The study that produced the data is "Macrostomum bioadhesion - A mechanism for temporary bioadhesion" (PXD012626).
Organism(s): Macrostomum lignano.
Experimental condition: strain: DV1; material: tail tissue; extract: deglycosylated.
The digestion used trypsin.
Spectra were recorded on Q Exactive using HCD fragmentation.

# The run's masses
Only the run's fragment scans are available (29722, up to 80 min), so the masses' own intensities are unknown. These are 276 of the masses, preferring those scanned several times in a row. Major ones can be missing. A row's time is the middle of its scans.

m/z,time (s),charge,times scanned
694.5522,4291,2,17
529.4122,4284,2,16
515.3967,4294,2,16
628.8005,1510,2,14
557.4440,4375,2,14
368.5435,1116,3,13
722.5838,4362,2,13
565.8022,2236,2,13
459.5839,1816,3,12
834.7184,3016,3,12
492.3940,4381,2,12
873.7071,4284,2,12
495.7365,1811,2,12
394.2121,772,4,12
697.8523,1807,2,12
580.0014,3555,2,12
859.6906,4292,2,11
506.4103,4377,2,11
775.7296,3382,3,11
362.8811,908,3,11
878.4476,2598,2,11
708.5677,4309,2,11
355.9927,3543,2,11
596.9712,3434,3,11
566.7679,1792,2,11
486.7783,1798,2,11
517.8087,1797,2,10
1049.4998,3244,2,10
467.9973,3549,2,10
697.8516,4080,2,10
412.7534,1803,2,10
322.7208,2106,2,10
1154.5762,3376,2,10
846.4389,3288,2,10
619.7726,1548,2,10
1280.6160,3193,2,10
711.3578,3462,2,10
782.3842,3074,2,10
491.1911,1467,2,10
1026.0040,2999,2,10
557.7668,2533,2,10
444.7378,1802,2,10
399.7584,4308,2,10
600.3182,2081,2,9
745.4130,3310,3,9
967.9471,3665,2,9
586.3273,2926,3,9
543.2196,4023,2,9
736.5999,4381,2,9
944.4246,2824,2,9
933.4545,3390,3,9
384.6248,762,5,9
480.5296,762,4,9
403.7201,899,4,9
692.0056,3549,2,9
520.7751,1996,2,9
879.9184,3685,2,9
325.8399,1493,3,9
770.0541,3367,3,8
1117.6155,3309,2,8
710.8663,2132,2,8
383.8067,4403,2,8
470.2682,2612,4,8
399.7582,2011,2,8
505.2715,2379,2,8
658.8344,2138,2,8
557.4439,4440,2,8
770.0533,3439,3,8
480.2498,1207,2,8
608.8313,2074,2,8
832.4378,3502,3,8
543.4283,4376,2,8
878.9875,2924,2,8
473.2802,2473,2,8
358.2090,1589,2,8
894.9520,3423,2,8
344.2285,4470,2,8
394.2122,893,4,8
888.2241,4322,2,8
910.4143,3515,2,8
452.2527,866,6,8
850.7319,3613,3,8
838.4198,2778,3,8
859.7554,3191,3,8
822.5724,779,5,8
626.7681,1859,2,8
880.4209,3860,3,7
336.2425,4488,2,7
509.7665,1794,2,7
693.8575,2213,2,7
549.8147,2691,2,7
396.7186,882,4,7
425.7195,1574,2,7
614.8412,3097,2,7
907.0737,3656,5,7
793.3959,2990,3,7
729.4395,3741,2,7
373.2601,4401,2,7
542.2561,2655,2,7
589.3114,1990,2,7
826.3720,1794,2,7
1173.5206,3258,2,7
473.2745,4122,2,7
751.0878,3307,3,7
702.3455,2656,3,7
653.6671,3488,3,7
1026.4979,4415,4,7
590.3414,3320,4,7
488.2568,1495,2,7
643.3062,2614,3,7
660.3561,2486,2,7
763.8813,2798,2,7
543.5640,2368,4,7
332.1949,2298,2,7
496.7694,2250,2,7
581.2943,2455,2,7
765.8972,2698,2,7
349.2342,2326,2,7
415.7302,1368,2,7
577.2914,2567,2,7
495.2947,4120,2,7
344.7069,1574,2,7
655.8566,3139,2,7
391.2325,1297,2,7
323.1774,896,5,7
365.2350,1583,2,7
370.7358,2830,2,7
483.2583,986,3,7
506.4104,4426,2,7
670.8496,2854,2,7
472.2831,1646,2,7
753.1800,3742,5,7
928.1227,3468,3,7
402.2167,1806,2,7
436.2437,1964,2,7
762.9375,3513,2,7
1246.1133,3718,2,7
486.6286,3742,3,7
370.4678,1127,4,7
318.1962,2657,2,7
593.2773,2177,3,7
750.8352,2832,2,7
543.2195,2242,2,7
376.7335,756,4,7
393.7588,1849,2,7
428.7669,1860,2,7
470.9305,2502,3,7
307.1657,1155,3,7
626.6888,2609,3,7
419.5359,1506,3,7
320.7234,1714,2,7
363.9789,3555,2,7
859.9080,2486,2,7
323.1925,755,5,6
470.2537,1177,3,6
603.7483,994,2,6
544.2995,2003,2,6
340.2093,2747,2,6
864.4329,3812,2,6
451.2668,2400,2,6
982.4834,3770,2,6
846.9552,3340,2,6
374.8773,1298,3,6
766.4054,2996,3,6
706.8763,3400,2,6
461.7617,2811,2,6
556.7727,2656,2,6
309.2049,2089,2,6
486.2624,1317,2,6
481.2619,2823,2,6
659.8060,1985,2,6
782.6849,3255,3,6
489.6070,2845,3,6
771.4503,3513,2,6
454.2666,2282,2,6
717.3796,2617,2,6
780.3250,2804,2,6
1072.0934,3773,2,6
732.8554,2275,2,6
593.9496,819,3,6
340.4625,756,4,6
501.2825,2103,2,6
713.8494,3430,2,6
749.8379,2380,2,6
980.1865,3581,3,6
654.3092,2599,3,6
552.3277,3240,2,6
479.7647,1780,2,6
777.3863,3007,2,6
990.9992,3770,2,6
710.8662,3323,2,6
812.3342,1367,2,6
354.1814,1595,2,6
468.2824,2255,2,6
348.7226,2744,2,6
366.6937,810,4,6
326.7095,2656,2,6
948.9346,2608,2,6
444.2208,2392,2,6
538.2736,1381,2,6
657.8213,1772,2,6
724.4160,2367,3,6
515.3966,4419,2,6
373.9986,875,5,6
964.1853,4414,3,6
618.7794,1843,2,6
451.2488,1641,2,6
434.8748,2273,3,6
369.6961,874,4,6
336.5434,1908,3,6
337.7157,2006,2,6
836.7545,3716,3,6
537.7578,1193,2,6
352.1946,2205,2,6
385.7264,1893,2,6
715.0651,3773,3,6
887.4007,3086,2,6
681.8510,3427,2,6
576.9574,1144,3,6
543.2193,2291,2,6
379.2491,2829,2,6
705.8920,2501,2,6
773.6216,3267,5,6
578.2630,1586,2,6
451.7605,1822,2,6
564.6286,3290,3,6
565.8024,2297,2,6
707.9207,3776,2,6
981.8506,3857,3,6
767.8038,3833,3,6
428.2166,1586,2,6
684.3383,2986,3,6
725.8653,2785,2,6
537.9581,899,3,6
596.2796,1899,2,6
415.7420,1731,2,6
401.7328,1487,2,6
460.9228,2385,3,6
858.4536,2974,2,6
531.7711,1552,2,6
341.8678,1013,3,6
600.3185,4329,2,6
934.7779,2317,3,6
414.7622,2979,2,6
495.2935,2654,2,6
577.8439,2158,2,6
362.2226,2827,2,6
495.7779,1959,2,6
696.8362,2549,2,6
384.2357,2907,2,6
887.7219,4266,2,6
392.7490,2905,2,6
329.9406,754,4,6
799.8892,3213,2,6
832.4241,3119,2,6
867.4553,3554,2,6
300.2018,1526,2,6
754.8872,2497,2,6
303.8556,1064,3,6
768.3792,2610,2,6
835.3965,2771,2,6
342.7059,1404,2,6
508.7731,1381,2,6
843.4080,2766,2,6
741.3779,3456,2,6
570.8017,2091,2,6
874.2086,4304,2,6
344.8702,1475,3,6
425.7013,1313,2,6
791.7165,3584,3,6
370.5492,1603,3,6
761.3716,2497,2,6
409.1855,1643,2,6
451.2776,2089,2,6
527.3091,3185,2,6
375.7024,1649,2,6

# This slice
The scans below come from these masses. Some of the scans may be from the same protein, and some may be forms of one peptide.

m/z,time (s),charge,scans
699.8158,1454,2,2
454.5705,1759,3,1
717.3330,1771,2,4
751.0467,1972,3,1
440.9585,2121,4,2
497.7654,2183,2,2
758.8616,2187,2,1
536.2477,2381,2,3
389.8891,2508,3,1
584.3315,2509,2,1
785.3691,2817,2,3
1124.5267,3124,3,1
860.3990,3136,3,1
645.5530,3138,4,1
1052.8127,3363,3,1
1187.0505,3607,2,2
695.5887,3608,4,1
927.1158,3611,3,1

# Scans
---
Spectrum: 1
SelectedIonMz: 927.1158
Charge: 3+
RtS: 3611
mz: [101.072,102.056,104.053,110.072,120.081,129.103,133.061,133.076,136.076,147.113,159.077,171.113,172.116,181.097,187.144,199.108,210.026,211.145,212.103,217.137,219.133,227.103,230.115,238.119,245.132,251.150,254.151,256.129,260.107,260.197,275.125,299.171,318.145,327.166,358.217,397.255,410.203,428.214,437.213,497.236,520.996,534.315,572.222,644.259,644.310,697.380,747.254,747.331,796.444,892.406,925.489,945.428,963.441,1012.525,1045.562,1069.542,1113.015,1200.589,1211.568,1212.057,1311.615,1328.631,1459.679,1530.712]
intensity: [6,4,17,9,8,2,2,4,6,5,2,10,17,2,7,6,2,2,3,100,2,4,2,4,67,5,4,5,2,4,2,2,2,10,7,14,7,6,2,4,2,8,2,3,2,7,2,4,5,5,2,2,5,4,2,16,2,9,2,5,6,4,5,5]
What it could be:
  MILPTGATSFTEAMQMGSEVYHHLK 0.99
Peak labels:
| m/z | ion |
|---|---|
| 147.113 | y1 |
| 260.197 | y2 |
| 397.255 | y3 |
| 534.315 | y4 |
| 697.380 | y5 |
| 796.444 | y6 |
| 925.489 | y7 |
| 1012.525 | y8 |
| 1069.542 | y9 |
| 1200.589 | y10 |
| 1328.631 | y11 |
| 1459.679 | y12 |
| 1530.712 | y13 |
| 1211.568 | y22++ |
| 245.132 | b2 |
| 358.217 | b3 |
| 129.103 | y1-H2O |
| 1311.615 | y11-NH3 |
| 945.428 | y16-H2O++ |
| 217.137 | a2 |
| 159.077 | TG internal |
| 171.113 | PT-CO internal |
| 181.097 | PT-H2O internal |
| 199.108 | PT internal |
| 211.145 | LP internal |
| 212.103 | TGA-H2O internal |
| 230.115 | TGA internal |
| 238.119 | PTG-H2O internal |
| 251.150 | HL internal |
| 256.129 | PTG internal |
| 260.107 | MQ internal |
| 275.125 | HH internal |
| 327.166 | PTGA internal |
| 428.214 | PTGAT internal |
| 101.072 | imm. Q |
| 102.056 | imm. E |
| 104.053 | imm. M |
| 110.072 | imm. H |
| 120.081 | imm. F |
| 136.076 | imm. Y |

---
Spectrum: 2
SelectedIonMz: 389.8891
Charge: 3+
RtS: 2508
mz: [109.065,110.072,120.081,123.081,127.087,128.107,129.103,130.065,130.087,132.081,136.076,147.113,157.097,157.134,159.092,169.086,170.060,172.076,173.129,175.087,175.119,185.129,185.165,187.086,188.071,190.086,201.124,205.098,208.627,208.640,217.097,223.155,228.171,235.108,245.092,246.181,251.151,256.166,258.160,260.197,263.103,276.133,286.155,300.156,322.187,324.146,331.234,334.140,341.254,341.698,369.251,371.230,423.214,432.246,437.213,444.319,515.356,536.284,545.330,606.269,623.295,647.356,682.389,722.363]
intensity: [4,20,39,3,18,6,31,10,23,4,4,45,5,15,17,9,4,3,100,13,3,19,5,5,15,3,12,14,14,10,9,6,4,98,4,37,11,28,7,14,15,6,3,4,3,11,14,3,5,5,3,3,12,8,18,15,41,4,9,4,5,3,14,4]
What it could be:
  SLVWHLADVK 0.99
Peak labels:
| m/z | ion |
|---|---|
| 147.113 | y1 |
| 246.181 | y2 |
| 432.246 | y4 |
| 545.330 | y5 |
| 682.389 | y6 |
| 341.698 | y6++ |
| 201.124 | b2 |
| 129.103 | y1-H2O |
| 130.087 | y1-NH3 |
| 228.171 | y2-H2O |
| 173.129 | a2 |
| 300.156 | LAD internal |
| 322.187 | HLA internal |
| 423.214 | VWH internal |
| 437.213 | HLAD internal |
| 110.072 | imm. H |
| 159.092 | imm. W |

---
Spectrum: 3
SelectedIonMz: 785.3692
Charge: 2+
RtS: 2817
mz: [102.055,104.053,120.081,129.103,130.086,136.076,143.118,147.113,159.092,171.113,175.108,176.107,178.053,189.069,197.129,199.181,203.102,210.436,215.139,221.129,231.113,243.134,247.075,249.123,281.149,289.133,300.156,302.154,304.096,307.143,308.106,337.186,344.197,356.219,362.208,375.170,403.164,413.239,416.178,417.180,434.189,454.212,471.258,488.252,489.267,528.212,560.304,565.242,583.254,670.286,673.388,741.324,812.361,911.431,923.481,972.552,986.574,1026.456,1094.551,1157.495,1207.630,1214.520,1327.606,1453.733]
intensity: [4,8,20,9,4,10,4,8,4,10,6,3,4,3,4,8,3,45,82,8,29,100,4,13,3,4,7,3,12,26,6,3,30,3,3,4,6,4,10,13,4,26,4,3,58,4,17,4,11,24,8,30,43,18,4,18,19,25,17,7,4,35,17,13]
What it could be:
  IEIGMDVAASEFC[Carbamidomethyl]K 0.99
Peak labels:
| m/z | ion |
|---|---|
| 147.113 | y1 |
| 307.143 | y2 |
| 454.212 | y3 |
| 583.254 | y4 |
| 670.286 | y5 |
| 741.324 | y6 |
| 812.361 | y7 |
| 911.431 | y8 |
| 1026.456 | y9 |
| 1157.495 | y10 |
| 1214.520 | y11 |
| 1327.606 | y12 |
| 243.134 | b2 |
| 356.219 | b3 |
| 413.239 | b4 |
| 129.103 | y1-H2O |
| 130.086 | y1-NH3 |
| 289.133 | y2-H2O |
| 565.242 | y4-H2O |
| 215.139 | a2 |
| 143.118 | IG-CO internal |
| 171.113 | IG internal |
| 189.069 | GM internal |
| 247.075 | MD internal |
| 300.156 | EIG internal |
| 302.154 | IGM internal |
| 304.096 | GMD internal |
| 308.106 | FC[Carbamidomethyl] internal |
| 403.164 | GMDV internal |
| 417.180 | IGMD internal |
| 102.055 | imm. E |
| 104.053 | imm. M |
| 120.081 | imm. F |

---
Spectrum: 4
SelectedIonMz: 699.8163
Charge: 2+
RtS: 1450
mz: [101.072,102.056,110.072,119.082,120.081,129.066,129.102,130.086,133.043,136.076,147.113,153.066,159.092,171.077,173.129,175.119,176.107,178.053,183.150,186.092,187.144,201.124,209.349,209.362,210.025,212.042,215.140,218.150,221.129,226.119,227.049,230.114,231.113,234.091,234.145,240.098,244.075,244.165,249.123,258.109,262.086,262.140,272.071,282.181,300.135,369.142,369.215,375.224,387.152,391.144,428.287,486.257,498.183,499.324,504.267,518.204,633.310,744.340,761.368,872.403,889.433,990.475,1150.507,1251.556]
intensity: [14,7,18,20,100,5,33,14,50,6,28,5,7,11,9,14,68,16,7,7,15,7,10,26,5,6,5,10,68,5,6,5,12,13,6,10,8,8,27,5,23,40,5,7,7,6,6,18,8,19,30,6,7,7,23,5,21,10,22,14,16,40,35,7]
What it could be:
  FTC[Carbamidomethyl]TQQEEIDK 0.99
Peak labels:
| m/z | ion |
|---|---|
| 147.113 | y1 |
| 262.140 | y2 |
| 375.224 | y3 |
| 504.267 | y4 |
| 633.310 | y5 |
| 761.368 | y6 |
| 889.433 | y7 |
| 990.475 | y8 |
| 1150.507 | y9 |
| 1251.556 | y10 |
| 249.123 | b2 |
| 129.102 | y1-H2O |
| 130.086 | y1-NH3 |
| 486.257 | y4-H2O |
| 744.340 | y6-NH3 |
| 872.403 | y7-NH3 |
| 231.113 | b2-H2O |
| 391.144 | b3-H2O |
| 221.129 | a2 |
| 230.114 | TQ internal |
| 234.091 | TC[Carbamidomethyl]-CO internal |
| 240.098 | QE-H2O internal |
| 244.075 | TC[Carbamidomethyl]-H2O internal |
| 258.109 | QE internal |
| 262.086 | TC[Carbamidomethyl] internal |
| 369.142 | QEE-H2O internal |
| 387.152 | QEE internal |
| 518.204 | C[Carbamidomethyl]TQQ internal |
| 101.072 | imm. Q |
| 102.056 | imm. E |
| 120.081 | imm. F |
| 133.043 | imm. C(cam) |

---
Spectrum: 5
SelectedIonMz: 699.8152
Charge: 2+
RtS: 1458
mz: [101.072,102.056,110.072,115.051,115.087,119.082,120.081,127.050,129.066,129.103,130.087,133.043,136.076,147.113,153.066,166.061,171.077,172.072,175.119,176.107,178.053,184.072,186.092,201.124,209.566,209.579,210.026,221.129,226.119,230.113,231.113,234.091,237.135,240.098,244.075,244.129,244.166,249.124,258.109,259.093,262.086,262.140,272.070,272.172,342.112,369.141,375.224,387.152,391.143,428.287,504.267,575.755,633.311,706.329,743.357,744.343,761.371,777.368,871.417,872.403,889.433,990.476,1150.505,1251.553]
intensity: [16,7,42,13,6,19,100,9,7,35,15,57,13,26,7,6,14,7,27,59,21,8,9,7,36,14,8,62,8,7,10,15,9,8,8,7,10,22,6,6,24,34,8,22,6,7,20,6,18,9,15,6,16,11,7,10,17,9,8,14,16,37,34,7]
The same precursor as scan 4 and at about the same time. Recurring here: that scan's y3, y4, y5, y6, y7, y8, y9 and y10.
What it could be:
  FTC[Carbamidomethyl]TQQEEIDK 0.99
Peak labels:
| m/z | ion |
|---|---|
| 147.113 | y1 |
| 262.140 | y2 |
| 375.224 | y3 |
| 504.267 | y4 |
| 633.311 | y5 |
| 761.371 | y6 |
| 889.433 | y7 |
| 990.476 | y8 |
| 1150.505 | y9 |
| 575.755 | y9++ |
| 1251.553 | y10 |
| 249.124 | b2 |
| 129.103 | y1-H2O |
| 130.087 | y1-NH3 |
| 244.129 | y2-H2O |
| 743.357 | y6-H2O |
| 744.343 | y6-NH3 |
| 871.417 | y7-H2O |
| 872.403 | y7-NH3 |
| 231.113 | b2-H2O |
| 391.143 | b3-H2O |
| 221.129 | a2 |
| 230.113 | TQ internal |
| 234.091 | TC[Carbamidomethyl]-CO internal |
| 240.098 | QE-H2O internal |
| 244.075 | TC[Carbamidomethyl]-H2O internal |
| 258.109 | QE internal |
| 259.093 | EE internal |
| 262.086 | TC[Carbamidomethyl] internal |
| 369.141 | QEE-H2O internal |
| 387.152 | QEE internal |
| 101.072 | imm. Q |
| 102.056 | imm. E |
| 120.081 | imm. F |
| 133.043 | imm. C(cam) |

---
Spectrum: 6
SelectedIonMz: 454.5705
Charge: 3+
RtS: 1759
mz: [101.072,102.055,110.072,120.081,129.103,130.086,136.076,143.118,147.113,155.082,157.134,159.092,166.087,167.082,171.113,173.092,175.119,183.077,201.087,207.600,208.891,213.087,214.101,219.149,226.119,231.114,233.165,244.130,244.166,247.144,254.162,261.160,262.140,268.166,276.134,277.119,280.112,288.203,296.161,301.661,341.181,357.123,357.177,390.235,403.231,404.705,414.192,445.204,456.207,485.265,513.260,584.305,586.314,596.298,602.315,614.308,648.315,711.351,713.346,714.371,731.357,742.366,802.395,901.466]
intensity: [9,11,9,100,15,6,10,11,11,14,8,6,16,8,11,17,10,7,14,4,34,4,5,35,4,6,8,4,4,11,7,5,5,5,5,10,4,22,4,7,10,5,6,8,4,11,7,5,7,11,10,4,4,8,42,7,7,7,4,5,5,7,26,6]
What it could be:
  EAIFVAEPDKDK 0.99
Peak labels:
| m/z | ion |
|---|---|
| 147.113 | y1 |
| 262.140 | y2 |
| 390.235 | y3 |
| 602.315 | y5 |
| 301.661 | y5++ |
| 731.357 | y6 |
| 802.395 | y7 |
| 901.466 | y8 |
| 201.087 | b2 |
| 129.103 | y1-H2O |
| 130.086 | y1-NH3 |
| 244.130 | y2-H2O |
| 584.305 | y5-H2O |
| 713.346 | y6-H2O |
| 357.177 | y6-H2O++ |
| 183.077 | b2-H2O |
| 296.161 | b3-H2O |
| 102.055 | a1 |
| 173.092 | a2 |
| 143.118 | VA-CO internal |
| 171.113 | VA internal |
| 213.087 | PD internal |
| 219.149 | FV-CO internal |
| 233.165 | IF-CO internal |
| 247.144 | FV internal |
| 261.160 | IF internal |
| 341.181 | PDK internal |
| 456.207 | PDKD internal |
| 120.081 | imm. F |

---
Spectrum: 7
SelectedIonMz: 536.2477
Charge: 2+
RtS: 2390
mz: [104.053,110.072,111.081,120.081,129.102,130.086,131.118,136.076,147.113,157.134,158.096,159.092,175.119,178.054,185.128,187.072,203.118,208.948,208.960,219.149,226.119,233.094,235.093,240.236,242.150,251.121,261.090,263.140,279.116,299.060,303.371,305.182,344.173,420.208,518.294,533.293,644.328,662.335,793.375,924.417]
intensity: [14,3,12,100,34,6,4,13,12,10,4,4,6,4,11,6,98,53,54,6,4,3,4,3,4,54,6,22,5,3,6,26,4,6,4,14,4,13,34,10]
What it could be:
  FMMELDGTK 0.99
Peak labels:
| m/z | ion |
|---|---|
| 147.113 | y1 |
| 305.182 | y3 |
| 420.208 | y4 |
| 533.293 | y5 |
| 662.335 | y6 |
| 793.375 | y7 |
| 924.417 | y8 |
| 279.116 | b2 |
| 129.102 | y1-H2O |
| 130.086 | y1-NH3 |
| 644.328 | y6-H2O |
| 251.121 | a2 |
| 233.094 | ME-CO internal |
| 261.090 | ME internal |
| 104.053 | imm. M |
| 120.081 | imm. F |

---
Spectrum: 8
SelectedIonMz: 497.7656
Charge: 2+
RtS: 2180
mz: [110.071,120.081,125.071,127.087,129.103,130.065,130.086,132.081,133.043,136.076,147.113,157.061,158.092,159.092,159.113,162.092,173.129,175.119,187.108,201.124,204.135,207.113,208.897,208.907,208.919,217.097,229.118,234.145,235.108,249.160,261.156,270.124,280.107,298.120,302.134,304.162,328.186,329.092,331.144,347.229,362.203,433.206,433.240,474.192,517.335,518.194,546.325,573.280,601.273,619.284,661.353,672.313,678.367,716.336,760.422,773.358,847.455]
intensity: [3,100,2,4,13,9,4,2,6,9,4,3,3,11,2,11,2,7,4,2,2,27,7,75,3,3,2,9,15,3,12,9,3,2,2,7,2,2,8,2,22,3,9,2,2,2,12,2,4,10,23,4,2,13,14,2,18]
What it could be:
  FSVDLATGGK 0.99
Peak labels:
| m/z | ion |
|---|---|
| 147.113 | y1 |
| 204.135 | y2 |
| 261.156 | y3 |
| 362.203 | y4 |
| 433.240 | y5 |
| 546.325 | y6 |
| 661.353 | y7 |
| 760.422 | y8 |
| 847.455 | y9 |
| 235.108 | b2 |
| 129.103 | y1-H2O |
| 130.086 | y1-NH3 |
| 187.108 | y2-NH3 |
| 217.097 | b2-H2O |
| 207.113 | a2 |
| 201.124 | DL-CO internal |
| 229.118 | DL internal |
| 302.134 | SVD internal |
| 328.186 | VDL internal |
| 120.081 | imm. F |

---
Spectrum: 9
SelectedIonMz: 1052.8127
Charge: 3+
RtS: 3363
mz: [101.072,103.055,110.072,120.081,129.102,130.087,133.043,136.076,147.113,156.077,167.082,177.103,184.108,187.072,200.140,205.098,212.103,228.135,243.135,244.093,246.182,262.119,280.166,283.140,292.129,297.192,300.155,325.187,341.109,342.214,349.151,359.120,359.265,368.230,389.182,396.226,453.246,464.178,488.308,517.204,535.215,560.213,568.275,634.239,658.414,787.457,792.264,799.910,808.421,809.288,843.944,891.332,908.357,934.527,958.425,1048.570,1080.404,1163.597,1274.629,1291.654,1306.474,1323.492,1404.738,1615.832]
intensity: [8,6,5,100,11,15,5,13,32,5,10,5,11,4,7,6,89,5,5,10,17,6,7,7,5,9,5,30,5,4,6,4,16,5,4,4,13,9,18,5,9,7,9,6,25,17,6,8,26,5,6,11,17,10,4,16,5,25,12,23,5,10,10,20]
What it could be:
  YGQDAC[Carbamidomethyl]NVGDEGGFAPNIQDNFEGLELVK 0.99
Peak labels:
| m/z | ion |
|---|---|
| 147.113 | y1 |
| 246.182 | y2 |
| 359.265 | y3 |
| 488.308 | y4 |
| 658.414 | y6 |
| 787.457 | y7 |
| 934.527 | y8 |
| 1048.570 | y9 |
| 1163.597 | y10 |
| 1291.654 | y11 |
| 1404.738 | y12 |
| 1615.832 | y14 |
| 808.421 | y14++ |
| 843.944 | y15++ |
| 349.151 | b3 |
| 464.178 | b4 |
| 535.215 | b5 |
| 809.288 | b7 |
| 908.357 | b8 |
| 1080.404 | b10 |
| 1323.492 | b13 |
| 129.102 | y1-H2O |
| 130.087 | y1-NH3 |
| 1274.629 | y11-NH3 |
| 799.910 | y14-NH3++ |
| 517.204 | b5-H2O |
| 792.264 | b7-NH3 |
| 891.332 | b8-NH3 |
| 1306.474 | b13-NH3 |
| 177.103 | GF-CO internal |
| 184.108 | PN-CO internal |
| 187.072 | DA internal |
| 200.140 | NI-CO internal |
| 205.098 | GF internal |
| 212.103 | PN internal |
| 228.135 | NI internal |
| 243.135 | LE internal |
| 244.093 | QD internal |
| 262.119 | NF internal |
| 283.140 | APN internal |
| 300.155 | EGL internal |
| 325.187 | PNI internal |
| 359.120 | GDEG internal |
| 396.226 | APNI internal |
| 453.246 | PNIQ internal |
| 568.275 | PNIQD internal |
| 101.072 | imm. Q |
| 120.081 | imm. F |
| 133.043 | imm. C(cam) |
| 136.076 | imm. Y |

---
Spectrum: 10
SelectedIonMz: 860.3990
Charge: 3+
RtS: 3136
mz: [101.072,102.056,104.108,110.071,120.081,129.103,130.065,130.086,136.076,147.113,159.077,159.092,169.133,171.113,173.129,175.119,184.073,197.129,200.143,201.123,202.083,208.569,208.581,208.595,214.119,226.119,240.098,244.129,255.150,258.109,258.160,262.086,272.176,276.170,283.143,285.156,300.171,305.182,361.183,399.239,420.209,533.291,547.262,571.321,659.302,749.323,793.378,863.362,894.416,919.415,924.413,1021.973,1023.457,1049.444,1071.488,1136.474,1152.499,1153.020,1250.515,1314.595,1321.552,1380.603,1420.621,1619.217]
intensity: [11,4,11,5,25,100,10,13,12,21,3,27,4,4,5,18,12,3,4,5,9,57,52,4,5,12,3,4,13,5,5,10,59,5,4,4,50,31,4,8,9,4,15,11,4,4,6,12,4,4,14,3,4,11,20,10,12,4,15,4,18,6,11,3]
Compared with scan 7, the neutral mass is about 1507.69 Da heavier. Shared peaks include that scan's y1, y3, y4, y5, y7 and y8.
What it could be:
  KFTC[Carbamidomethyl]TQQEEIDKFMMELDGTK 0.99
Peak labels:
| m/z | ion |
|---|---|
| 147.113 | y1 |
| 305.182 | y3 |
| 420.209 | y4 |
| 533.291 | y5 |
| 793.378 | y7 |
| 924.413 | y8 |
| 1071.488 | y9 |
| 1314.595 | y11 |
| 1021.973 | y17++ |
| 276.170 | b2 |
| 894.416 | b7 |
| 1023.457 | b8 |
| 1152.499 | b9 |
| 1380.603 | b11 |
| 129.103 | y1-H2O |
| 130.086 | y1-NH3 |
| 258.160 | b2-H2O |
| 749.323 | b6-NH3 |
| 101.072 | imm. Q |
| 102.056 | imm. E |
| 120.081 | imm. F |

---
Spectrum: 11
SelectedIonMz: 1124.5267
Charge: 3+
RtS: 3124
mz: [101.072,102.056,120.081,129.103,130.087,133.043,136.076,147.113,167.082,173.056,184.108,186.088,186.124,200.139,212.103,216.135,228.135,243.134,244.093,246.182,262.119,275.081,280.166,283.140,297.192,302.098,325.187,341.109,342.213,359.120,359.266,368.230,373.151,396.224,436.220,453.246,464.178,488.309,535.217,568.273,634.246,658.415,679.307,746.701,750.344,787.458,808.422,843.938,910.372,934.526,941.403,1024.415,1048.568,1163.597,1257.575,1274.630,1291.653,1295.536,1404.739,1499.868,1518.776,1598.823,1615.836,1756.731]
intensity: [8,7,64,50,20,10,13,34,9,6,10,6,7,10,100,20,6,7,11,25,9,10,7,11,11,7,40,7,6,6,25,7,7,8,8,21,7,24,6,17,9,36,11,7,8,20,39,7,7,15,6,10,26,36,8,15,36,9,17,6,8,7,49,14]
Compared with scan 9, this peptide measures about 215.14 Da heavier. Recurring here: scan 9's y8, y9, y10, y11, y12, y14, y14++ and y15++. Moved by the same mass: scan 9's b4 to 679.307 (b6 here), b5 to 750.344 (b7 here), b7 to 1024.415 (b9 here), b10 to 1295.536 (b12 here).
What it could be:
  SKYGQDAC[Carbamidomethyl]NVGDEGGFAPNIQDNFEGLELVK 0.99
Peak labels:
| m/z | ion |
|---|---|
| 147.113 | y1 |
| 246.182 | y2 |
| 359.266 | y3 |
| 488.309 | y4 |
| 658.415 | y6 |
| 787.458 | y7 |
| 934.526 | y8 |
| 1048.568 | y9 |
| 1163.597 | y10 |
| 1291.653 | y11 |
| 1404.739 | y12 |
| 1518.776 | y13 |
| 1615.836 | y14 |
| 808.422 | y14++ |
| 843.938 | y15++ |
| 216.135 | b2 |
| 436.220 | b4 |
| 679.307 | b6 |
| 750.344 | b7 |
| 910.372 | b8 |
| 1024.415 | b9 |
| 1295.536 | b12 |
| 1756.731 | b17 |
| 129.103 | y1-H2O |
| 130.087 | y1-NH3 |
| 1274.630 | y11-NH3 |
| 173.056 | GD internal |
| 184.108 | PN-CO internal |
| 186.088 | GQ internal |
| 200.139 | NI-CO internal |
| 212.103 | PN internal |
| 228.135 | NI internal |
| 243.134 | LE internal |
| 244.093 | QD internal |
| 262.119 | NF internal |
| 275.081 | C[Carbamidomethyl]N internal |
| 283.140 | APN internal |
| 302.098 | GDE internal |
| 325.187 | PNI internal |
| 359.120 | GDEG internal |
| 396.224 | APNI internal |
| 453.246 | PNIQ internal |
| 464.178 | YGQD internal |
| 568.273 | PNIQD internal |
| 101.072 | imm. Q |
| 102.056 | imm. E |
| 120.081 | imm. F |
| 133.043 | imm. C(cam) |
| 136.076 | imm. Y |

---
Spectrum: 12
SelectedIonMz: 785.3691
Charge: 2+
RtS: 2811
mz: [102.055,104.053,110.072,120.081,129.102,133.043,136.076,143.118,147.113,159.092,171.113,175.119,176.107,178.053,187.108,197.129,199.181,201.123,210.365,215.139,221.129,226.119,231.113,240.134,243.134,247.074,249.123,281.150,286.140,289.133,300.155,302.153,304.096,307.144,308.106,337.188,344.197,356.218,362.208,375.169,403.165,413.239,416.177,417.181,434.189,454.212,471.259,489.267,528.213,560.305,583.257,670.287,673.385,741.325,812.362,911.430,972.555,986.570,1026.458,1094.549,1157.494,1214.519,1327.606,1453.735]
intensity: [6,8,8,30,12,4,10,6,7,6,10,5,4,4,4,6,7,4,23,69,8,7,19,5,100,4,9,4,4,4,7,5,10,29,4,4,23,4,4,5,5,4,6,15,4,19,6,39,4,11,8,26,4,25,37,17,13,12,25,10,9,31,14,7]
Same precursor as scan 3 and at about the same time. The peaks in common include that scan's y5, y6, y7, y8, y9, y10, y11 and y12.
What it could be:
  IEIGMDVAASEFC[Carbamidomethyl]K 0.99
Peak labels:
| m/z | ion |
|---|---|
| 147.113 | y1 |
| 307.144 | y2 |
| 454.212 | y3 |
| 583.257 | y4 |
| 670.287 | y5 |
| 741.325 | y6 |
| 812.362 | y7 |
| 911.430 | y8 |
| 1026.458 | y9 |
| 1157.494 | y10 |
| 1214.519 | y11 |
| 1327.606 | y12 |
| 243.134 | b2 |
| 356.218 | b3 |
| 413.239 | b4 |
| 129.102 | y1-H2O |
| 289.133 | y2-H2O |
| 215.139 | a2 |
| 143.118 | IG-CO internal |
| 171.113 | IG internal |
| 247.074 | MD internal |
| 286.140 | DVA internal |
| 300.155 | EIG internal |
| 302.153 | IGM internal |
| 304.096 | GMD internal |
| 308.106 | FC[Carbamidomethyl] internal |
| 403.165 | GMDV internal |
| 417.181 | IGMD internal |
| 102.055 | imm. E |
| 104.053 | imm. M |
| 120.081 | imm. F |
| 133.043 | imm. C(cam) |

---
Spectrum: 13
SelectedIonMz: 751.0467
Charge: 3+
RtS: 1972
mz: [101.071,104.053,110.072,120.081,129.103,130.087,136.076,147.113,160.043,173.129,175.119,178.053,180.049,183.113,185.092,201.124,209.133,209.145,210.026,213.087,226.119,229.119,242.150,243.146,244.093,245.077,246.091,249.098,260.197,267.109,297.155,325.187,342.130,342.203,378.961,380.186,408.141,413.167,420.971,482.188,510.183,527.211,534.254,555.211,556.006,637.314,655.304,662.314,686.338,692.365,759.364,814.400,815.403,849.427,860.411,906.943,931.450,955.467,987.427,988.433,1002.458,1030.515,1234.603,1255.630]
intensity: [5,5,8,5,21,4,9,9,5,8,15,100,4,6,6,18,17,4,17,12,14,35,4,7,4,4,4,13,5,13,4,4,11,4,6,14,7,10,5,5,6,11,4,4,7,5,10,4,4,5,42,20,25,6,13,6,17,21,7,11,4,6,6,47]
What it could be:
  LDLPDEANKPGAVATPQETER 0.50
  LDIPDEANKPGAVATPQETER 0.50
Mass alone cannot separate the I and L versions.
Peak labels (first sequence):
| m/z | ion |
|---|---|
| 175.119 | y1 |
| 534.254 | y4 |
| 662.314 | y5 |
| 759.364 | y6 |
| 380.186 | y6++ |
| 860.411 | y7 |
| 931.450 | y8 |
| 1030.515 | y9 |
| 1255.630 | y12 |
| 692.365 | y13++ |
| 849.427 | y16++ |
| 906.943 | y17++ |
| 955.467 | y18++ |
| 637.314 | y18+++ |
| 229.119 | b2 |
| 342.203 | b3 |
| 201.124 | a2 |
| 226.119 | PGA internal |
| 242.150 | AVA internal |
| 325.187 | PGAV internal |
| 342.130 | PDE internal |
| 413.167 | PDEA internal |
| 527.211 | PDEAN internal |
| 655.304 | PDEANK internal |
| 101.071 | imm. Q |

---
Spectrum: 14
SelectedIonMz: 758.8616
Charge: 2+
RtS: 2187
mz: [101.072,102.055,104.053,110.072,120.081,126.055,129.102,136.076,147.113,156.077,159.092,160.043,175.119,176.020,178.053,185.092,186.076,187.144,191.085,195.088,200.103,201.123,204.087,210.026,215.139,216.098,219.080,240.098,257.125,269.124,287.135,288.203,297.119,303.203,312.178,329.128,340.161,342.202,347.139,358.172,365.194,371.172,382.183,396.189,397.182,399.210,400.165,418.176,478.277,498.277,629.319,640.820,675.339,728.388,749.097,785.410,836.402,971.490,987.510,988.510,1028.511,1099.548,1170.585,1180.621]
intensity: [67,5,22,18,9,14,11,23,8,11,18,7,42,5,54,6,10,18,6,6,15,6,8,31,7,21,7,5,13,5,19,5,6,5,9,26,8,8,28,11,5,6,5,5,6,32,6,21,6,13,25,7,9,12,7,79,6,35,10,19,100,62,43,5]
What it could be:
  MSQAAGWGVMVSHR 0.99
Peak labels:
| m/z | ion |
|---|---|
| 175.119 | y1 |
| 312.178 | y2 |
| 399.210 | y3 |
| 498.277 | y4 |
| 629.319 | y5 |
| 728.388 | y6 |
| 785.410 | y7 |
| 971.490 | y8 |
| 1028.511 | y9 |
| 1099.548 | y10 |
| 1170.585 | y11 |
| 219.080 | b2 |
| 347.139 | b3 |
| 418.176 | b4 |
| 382.183 | y3-NH3 |
| 640.820 | y12-H2O++ |
| 329.128 | b3-H2O |
| 400.165 | b4-H2O |
| 191.085 | a2 |
| 200.103 | QA internal |
| 216.098 | SQ internal |
| 269.124 | SQA-H2O internal |
| 287.135 | SQA internal |
| 358.172 | SQAA internal |
| 101.072 | imm. Q |
| 104.053 | imm. M |
| 110.072 | imm. H |
| 159.092 | imm. W |

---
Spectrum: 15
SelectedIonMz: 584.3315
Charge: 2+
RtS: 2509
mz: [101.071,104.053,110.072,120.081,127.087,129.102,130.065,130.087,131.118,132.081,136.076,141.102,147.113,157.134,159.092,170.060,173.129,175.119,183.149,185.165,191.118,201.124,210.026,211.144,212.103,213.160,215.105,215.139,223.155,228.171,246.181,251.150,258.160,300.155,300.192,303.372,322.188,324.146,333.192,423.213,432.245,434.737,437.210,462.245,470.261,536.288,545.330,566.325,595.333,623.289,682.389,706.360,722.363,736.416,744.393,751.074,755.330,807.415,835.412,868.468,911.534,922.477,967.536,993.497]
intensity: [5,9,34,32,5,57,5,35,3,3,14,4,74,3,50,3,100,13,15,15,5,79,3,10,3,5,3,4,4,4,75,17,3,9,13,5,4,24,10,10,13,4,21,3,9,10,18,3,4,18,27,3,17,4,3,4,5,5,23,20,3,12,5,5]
The same neutral mass as scan 2, in a different charge state and at about the same time. Shared peaks include that scan's b2, y1, y2, y4, y5 and y6.
What it could be:
  SLVWHLADVK 0.99
Peak labels:
| m/z | ion |
|---|---|
| 147.113 | y1 |
| 246.181 | y2 |
| 432.245 | y4 |
| 545.330 | y5 |
| 682.389 | y6 |
| 868.468 | y7 |
| 434.737 | y7++ |
| 967.536 | y8 |
| 201.124 | b2 |
| 300.192 | b3 |
| 736.416 | b6 |
| 922.477 | b8 |
| 129.102 | y1-H2O |
| 130.087 | y1-NH3 |
| 228.171 | y2-H2O |
| 173.129 | a2 |
| 185.165 | LV-CO internal |
| 213.160 | LV internal |
| 215.105 | DV internal |
| 223.155 | HL-CO internal |
| 251.150 | HL internal |
| 300.155 | LAD internal |
| 322.188 | HLA internal |
| 324.146 | WH internal |
| 423.213 | VWH internal |
| 110.072 | imm. H |
| 159.092 | imm. W |

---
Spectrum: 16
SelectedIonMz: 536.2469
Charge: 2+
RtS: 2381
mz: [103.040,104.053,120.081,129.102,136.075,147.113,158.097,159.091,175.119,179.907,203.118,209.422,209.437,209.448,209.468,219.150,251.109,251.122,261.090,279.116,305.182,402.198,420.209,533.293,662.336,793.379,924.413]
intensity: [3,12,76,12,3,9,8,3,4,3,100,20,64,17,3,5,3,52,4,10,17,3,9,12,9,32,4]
The same precursor as scan 7 and at about the same time. Recurring here: scan 7's b2, y1, y3, y4, y5, y6, y7 and y8.
What it could be:
  FMMELDGTK 0.99
Peak labels:
| m/z | ion |
|---|---|
| 147.113 | y1 |
| 305.182 | y3 |
| 420.209 | y4 |
| 533.293 | y5 |
| 662.336 | y6 |
| 793.379 | y7 |
| 924.413 | y8 |
| 279.116 | b2 |
| 129.102 | y1-H2O |
| 402.198 | y4-H2O |
| 251.122 | a2 |
| 261.090 | ME internal |
| 104.053 | imm. M |
| 120.081 | imm. F |

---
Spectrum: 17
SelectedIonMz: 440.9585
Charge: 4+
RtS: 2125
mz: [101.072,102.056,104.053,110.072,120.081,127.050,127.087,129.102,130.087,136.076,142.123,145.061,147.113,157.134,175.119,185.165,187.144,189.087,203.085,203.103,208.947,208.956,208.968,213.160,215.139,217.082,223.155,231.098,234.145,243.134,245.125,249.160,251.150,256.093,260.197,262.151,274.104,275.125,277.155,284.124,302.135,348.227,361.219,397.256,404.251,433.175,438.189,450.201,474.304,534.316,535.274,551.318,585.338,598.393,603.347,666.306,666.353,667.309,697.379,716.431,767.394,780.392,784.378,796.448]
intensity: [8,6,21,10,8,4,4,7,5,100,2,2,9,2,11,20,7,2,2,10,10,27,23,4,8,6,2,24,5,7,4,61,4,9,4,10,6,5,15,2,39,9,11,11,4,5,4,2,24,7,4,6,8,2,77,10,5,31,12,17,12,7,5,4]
Relative to scan 1, the neutral mass is about 1018.52 Da lighter. The peaks in common include that scan's y1, y2, y3, y4, y5 and y6.
What it could be:
  TEAMQMGSEVYHHLK 0.99
Peak labels:
| m/z | ion |
|---|---|
| 147.113 | y1 |
| 260.197 | y2 |
| 397.256 | y3 |
| 534.316 | y4 |
| 697.379 | y5 |
| 796.448 | y6 |
| 535.274 | y9++ |
| 231.098 | b2 |
| 302.135 | b3 |
| 433.175 | b4 |
| 129.102 | y1-H2O |
| 130.087 | y1-NH3 |
| 284.124 | b3-H2O |
| 203.103 | a2 |
| 256.093 | GSE-H2O internal |
| 274.104 | GSE internal |
| 438.189 | YHH internal |
| 101.072 | imm. Q |
| 102.056 | imm. E |
| 104.053 | imm. M |
| 110.072 | imm. H |
| 136.076 | imm. Y |

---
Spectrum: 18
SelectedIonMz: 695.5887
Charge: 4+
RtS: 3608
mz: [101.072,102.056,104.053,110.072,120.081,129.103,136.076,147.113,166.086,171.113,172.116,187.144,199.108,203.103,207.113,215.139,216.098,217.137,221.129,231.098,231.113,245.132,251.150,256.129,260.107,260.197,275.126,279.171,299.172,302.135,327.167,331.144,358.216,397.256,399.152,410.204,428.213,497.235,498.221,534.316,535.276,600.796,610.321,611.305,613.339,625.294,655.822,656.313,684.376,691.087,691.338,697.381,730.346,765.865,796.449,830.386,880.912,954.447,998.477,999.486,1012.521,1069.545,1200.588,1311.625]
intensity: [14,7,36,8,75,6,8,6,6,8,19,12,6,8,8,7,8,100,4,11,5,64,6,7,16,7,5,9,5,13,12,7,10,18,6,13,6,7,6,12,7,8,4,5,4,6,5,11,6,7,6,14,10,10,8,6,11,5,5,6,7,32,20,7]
The same neutral mass as scan 1, at another charge and at about the same time. The peaks in common include that scan's y2, y3, y4, y5, y6, y8, y9 and y10.
What it could be:
  MILPTGATSFTEAMQMGSEVYHHLK 0.99
Peak labels:
| m/z | ion |
|---|---|
| 147.113 | y1 |
| 260.197 | y2 |
| 397.256 | y3 |
| 534.316 | y4 |
| 697.381 | y5 |
| 796.449 | y6 |
| 1012.521 | y8 |
| 1069.545 | y9 |
| 535.276 | y9++ |
| 1200.588 | y10 |
| 600.796 | y10++ |
| 730.346 | y12++ |
| 765.865 | y13++ |
| 830.386 | y14++ |
| 880.912 | y15++ |
| 954.447 | y16++ |
| 245.132 | b2 |
| 358.216 | b3 |
| 613.339 | b6 |
| 684.376 | b7 |
| 129.103 | y1-H2O |
| 1311.625 | y11-NH3 |
| 655.822 | y11-H2O++ |
| 656.313 | y11-NH3++ |
| 217.137 | a2 |
| 691.087 | precursor-H2O++++ |
| 691.338 | precursor-NH3++++ |
| 171.113 | PT-CO internal |
| 199.108 | PT internal |
| 203.103 | TE-CO internal |
| 231.098 | TE internal |
| 251.150 | HL internal |
| 256.129 | PTG internal |
| 260.107 | MQ internal |
| 275.126 | HH internal |
| 302.135 | TEA internal |
| 327.167 | PTGA internal |
| 331.144 | AMQ internal |
| 428.213 | PTGAT internal |
| 101.072 | imm. Q |
| 102.056 | imm. E |
| 104.053 | imm. M |
| 110.072 | imm. H |
| 120.081 | imm. F |
| 136.076 | imm. Y |

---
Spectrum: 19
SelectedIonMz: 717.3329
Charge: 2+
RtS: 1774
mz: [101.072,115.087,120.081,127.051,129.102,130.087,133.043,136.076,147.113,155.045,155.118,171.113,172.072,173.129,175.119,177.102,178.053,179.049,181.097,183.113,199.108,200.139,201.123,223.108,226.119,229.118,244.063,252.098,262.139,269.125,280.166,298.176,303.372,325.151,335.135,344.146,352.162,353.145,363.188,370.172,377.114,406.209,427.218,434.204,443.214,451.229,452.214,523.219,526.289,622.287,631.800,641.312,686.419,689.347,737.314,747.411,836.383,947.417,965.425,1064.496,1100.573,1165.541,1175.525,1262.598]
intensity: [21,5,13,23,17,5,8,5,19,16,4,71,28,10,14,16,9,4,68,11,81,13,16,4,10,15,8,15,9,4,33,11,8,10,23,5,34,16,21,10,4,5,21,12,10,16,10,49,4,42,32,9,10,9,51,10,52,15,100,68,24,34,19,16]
What it could be:
  GNPTVEVDVC[Carbamidomethyl]TDK 0.99
Peak labels:
| m/z | ion |
|---|---|
| 147.113 | y1 |
| 262.139 | y2 |
| 363.188 | y3 |
| 523.219 | y4 |
| 622.287 | y5 |
| 737.314 | y6 |
| 836.383 | y7 |
| 965.425 | y8 |
| 1064.496 | y9 |
| 1165.541 | y10 |
| 1262.598 | y11 |
| 631.800 | y11++ |
| 172.072 | b2 |
| 269.125 | b3 |
| 370.172 | b4 |
| 129.102 | y1-H2O |
| 130.087 | y1-NH3 |
| 947.417 | y8-H2O |
| 155.045 | b2-NH3 |
| 252.098 | b3-NH3 |
| 352.162 | b4-H2O |
| 353.145 | b4-NH3 |
| 451.229 | b5-H2O |
| 452.214 | b5-NH3 |
| 171.113 | PT-CO internal |
| 173.129 | TV-CO internal |
| 181.097 | PT-H2O internal |
| 183.113 | TV-H2O internal |
| 199.108 | PT internal |
| 201.123 | TV internal |
| 229.118 | VE internal |
| 280.166 | PTV-H2O internal |
| 298.176 | PTV internal |
| 344.146 | EVD internal |
| 377.114 | C[Carbamidomethyl]TD internal |
| 427.218 | PTVE internal |
| 443.214 | VEVD internal |
| 526.289 | PTVEV internal |
| 641.312 | PTVEVD internal |
| 133.043 | imm. C(cam) |

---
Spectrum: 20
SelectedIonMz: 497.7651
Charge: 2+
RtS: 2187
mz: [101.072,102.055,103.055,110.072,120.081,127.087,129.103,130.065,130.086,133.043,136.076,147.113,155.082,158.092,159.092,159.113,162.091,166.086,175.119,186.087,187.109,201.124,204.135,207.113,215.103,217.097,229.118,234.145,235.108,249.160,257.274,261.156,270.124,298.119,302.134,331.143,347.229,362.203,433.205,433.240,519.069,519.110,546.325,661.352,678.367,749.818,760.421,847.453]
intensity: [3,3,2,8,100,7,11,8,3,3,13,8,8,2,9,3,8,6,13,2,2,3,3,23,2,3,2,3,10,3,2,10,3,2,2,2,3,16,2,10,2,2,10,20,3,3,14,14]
The same precursor as scan 8 and at about the same time. Shared peaks include that scan's y2, y3, y4, y5, y6, y7, y8 and y9.
What it could be:
  FSVDLATGGK 0.99
Peak labels:
| m/z | ion |
|---|---|
| 147.113 | y1 |
| 204.135 | y2 |
| 261.156 | y3 |
| 362.203 | y4 |
| 433.240 | y5 |
| 546.325 | y6 |
| 661.352 | y7 |
| 760.421 | y8 |
| 847.453 | y9 |
| 235.108 | b2 |
| 129.103 | y1-H2O |
| 130.086 | y1-NH3 |
| 187.109 | y2-NH3 |
| 217.097 | b2-H2O |
| 207.113 | a2 |
| 201.124 | DL-CO internal |
| 215.103 | VD internal |
| 229.118 | DL internal |
| 302.134 | SVD internal |
| 120.081 | imm. F |

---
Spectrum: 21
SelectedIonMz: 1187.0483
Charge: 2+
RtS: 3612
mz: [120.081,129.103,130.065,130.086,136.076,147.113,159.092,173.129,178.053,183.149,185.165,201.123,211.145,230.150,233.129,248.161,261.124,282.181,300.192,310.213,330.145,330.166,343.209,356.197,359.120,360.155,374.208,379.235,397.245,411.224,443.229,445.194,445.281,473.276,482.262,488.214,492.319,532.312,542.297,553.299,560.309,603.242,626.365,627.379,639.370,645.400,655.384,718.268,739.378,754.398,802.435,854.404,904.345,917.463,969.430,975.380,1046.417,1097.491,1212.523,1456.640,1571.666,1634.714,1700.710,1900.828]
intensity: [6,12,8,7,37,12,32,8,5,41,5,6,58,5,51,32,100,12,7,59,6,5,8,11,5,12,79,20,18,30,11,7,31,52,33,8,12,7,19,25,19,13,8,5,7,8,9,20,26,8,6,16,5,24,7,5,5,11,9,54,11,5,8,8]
What it could be:
  YPIVSIEDPFDQDDWAAYTK 0.99
Peak labels:
| m/z | ion |
|---|---|
| 147.113 | y1 |
| 248.161 | y2 |
| 411.224 | y3 |
| 482.262 | y4 |
| 553.299 | y5 |
| 739.378 | y6 |
| 854.404 | y7 |
| 969.430 | y8 |
| 1097.491 | y9 |
| 1212.523 | y10 |
| 1456.640 | y12 |
| 1571.666 | y13 |
| 1700.710 | y14 |
| 1900.828 | y16 |
| 261.124 | b2 |
| 374.208 | b3 |
| 473.276 | b4 |
| 560.309 | b5 |
| 802.435 | b7 |
| 917.463 | b8 |
| 1634.714 | b14 |
| 129.103 | y1-H2O |
| 130.086 | y1-NH3 |
| 230.150 | y2-H2O |
| 356.197 | b3-H2O |
| 542.297 | b5-H2O |
| 655.384 | b6-H2O |
| 233.129 | a2 |
| 445.281 | a4 |
| 532.312 | a5 |
| 173.129 | SI-CO internal |
| 183.149 | PI-CO internal |
| 201.123 | SI internal |
| 211.145 | PI internal |
| 282.181 | IVS-H2O internal |
| 300.192 | IVS internal |
| 310.213 | PIV internal |
| 330.166 | SIE internal |
| 359.120 | DQD internal |
| 360.155 | DPF internal |
| 397.245 | PIVS internal |
| 445.194 | SIED internal |
| 488.214 | PFDQ internal |
| 603.242 | PFDQD internal |
| 639.370 | PIVSIE internal |
| 718.268 | PFDQDD internal |
| 120.081 | imm. F |
| 136.076 | imm. Y |
| 159.092 | imm. W |

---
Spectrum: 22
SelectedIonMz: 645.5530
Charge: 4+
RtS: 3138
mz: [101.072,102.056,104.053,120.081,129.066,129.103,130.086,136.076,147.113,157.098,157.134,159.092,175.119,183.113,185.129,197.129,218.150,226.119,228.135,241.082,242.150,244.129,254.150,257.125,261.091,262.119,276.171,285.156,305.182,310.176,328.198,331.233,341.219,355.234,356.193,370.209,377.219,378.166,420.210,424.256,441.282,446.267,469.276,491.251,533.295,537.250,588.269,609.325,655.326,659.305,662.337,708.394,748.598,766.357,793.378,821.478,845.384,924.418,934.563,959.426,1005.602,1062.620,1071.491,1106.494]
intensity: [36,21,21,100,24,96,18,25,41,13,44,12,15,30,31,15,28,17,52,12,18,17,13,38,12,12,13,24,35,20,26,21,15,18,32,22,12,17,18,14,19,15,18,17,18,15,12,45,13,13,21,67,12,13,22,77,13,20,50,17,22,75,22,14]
The same neutral mass as scan 10, at another charge and at about the same time. Shared peaks include that scan's b2, y1, y3, y4, y5, y7, y8 and y9.
What it could be:
  KFTC[Carbamidomethyl]TQQEEIDKFMMELDGTK 0.99
Peak labels:
| m/z | ion |
|---|---|
| 147.113 | y1 |
| 305.182 | y3 |
| 420.210 | y4 |
| 533.295 | y5 |
| 662.337 | y6 |
| 793.378 | y7 |
| 924.418 | y8 |
| 1071.491 | y9 |
| 276.171 | b2 |
| 377.219 | b3 |
| 537.250 | b4 |
| 766.357 | b6 |
| 959.426 | b15++ |
| 129.103 | y1-H2O |
| 130.086 | y1-NH3 |
| 101.072 | imm. Q |
| 102.056 | imm. E |
| 104.053 | imm. M |
| 120.081 | imm. F |

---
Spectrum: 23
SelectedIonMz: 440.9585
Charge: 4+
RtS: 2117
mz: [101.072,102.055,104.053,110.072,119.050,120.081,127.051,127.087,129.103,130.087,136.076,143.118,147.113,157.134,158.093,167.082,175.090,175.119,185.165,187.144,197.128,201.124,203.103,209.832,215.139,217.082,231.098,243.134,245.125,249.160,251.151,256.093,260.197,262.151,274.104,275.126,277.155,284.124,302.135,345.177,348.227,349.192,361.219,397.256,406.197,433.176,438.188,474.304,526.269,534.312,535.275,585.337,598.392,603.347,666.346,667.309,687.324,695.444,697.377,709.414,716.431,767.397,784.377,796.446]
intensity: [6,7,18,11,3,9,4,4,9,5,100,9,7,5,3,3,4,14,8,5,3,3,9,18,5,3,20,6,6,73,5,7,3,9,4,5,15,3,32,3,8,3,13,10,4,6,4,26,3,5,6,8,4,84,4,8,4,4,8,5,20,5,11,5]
Same precursor as scan 17 and at about the same time. Recurring here: that scan's b4, y1, y2, y3, y4, y5, y6 and y9++.
What it could be:
  TEAMQMGSEVYHHLK 0.99
Peak labels:
| m/z | ion |
|---|---|
| 147.113 | y1 |
| 260.197 | y2 |
| 397.256 | y3 |
| 534.312 | y4 |
| 697.377 | y5 |
| 349.192 | y5++ |
| 796.446 | y6 |
| 535.275 | y9++ |
| 231.098 | b2 |
| 302.135 | b3 |
| 433.176 | b4 |
| 129.103 | y1-H2O |
| 130.087 | y1-NH3 |
| 526.269 | y9-H2O++ |
| 284.124 | b3-H2O |
| 203.103 | a2 |
| 256.093 | GSE-H2O internal |
| 274.104 | GSE internal |
| 438.188 | YHH internal |
| 101.072 | imm. Q |
| 102.055 | imm. E |
| 104.053 | imm. M |
| 110.072 | imm. H |
| 136.076 | imm. Y |

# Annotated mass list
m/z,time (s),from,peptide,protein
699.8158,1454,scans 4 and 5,FTC[Carbamidomethyl]TQQEEIDK,Enolase (A0A1I8GJC7)
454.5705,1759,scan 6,EAIFVAEPDKDK,Uncharacterized protein (A0A267GBY4)
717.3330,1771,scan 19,GNPTVEVDVC[Carbamidomethyl]TDK,Enolase (A0A1I8GJC7)
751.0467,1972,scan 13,LDLPDEANKPGAVATPQETER (I or L uncertain),Uncharacterized protein (A0A267GBY4)
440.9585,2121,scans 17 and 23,TEAMQMGSEVYHHLK,Enolase (A0A1I8GJC7)
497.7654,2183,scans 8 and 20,FSVDLATGGK,Uncharacterized protein (A0A267GBY4)
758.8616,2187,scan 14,MSQAAGWGVMVSHR,Enolase (A0A1I8GJC7)
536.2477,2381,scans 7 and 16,FMMELDGTK,Enolase (A0A1I8GJC7)
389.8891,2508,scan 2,SLVWHLADVK,Uncharacterized protein (A0A267GBY4)
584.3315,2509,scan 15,SLVWHLADVK,Uncharacterized protein (A0A267GBY4)
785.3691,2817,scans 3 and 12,IEIGMDVAASEFC[Carbamidomethyl]K,Enolase (A0A1I8GJC7)
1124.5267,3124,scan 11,SKYGQDAC[Carbamidomethyl]NVGDEGGFAPNIQDNFEGLELVK,Enolase (A0A1I8GJC7)
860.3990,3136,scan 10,KFTC[Carbamidomethyl]TQQEEIDKFMMELDGTK,Enolase (A0A1I8GJC7)
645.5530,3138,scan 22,KFTC[Carbamidomethyl]TQQEEIDKFMMELDGTK,Enolase (A0A1I8GJC7)
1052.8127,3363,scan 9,YGQDAC[Carbamidomethyl]NVGDEGGFAPNIQDNFEGLELVK,Enolase (A0A1I8GJC7)
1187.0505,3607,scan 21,YPIVSIEDPFDQDDWAAYTK,Enolase (A0A1I8GJC7)
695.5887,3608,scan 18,MILPTGATSFTEAMQMGSEVYHHLK,Enolase (A0A1I8GJC7)
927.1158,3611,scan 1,MILPTGATSFTEAMQMGSEVYHHLK,Enolase (A0A1I8GJC7)

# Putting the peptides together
- Scans 1, 3, 4, 5, 7, 9, 10, 11, 12, 14, 16, 17, 18, 19, 21, 22 and 23: 11 peptides of Enolase (A0A1I8GJC7). These scans cover residues 16-28, 80-100, 168-192, 197-227, 239-252, 287-306 and 359-372 of its 433 residues.
- Scans 2, 6, 8, 13, 15 and 20: 4 peptides of Uncharacterized protein (BOX15_Mlig015366g1, A0A267GBY4). These scans cover residues 453-464, 468-477 and 500-530 of its 650 residues.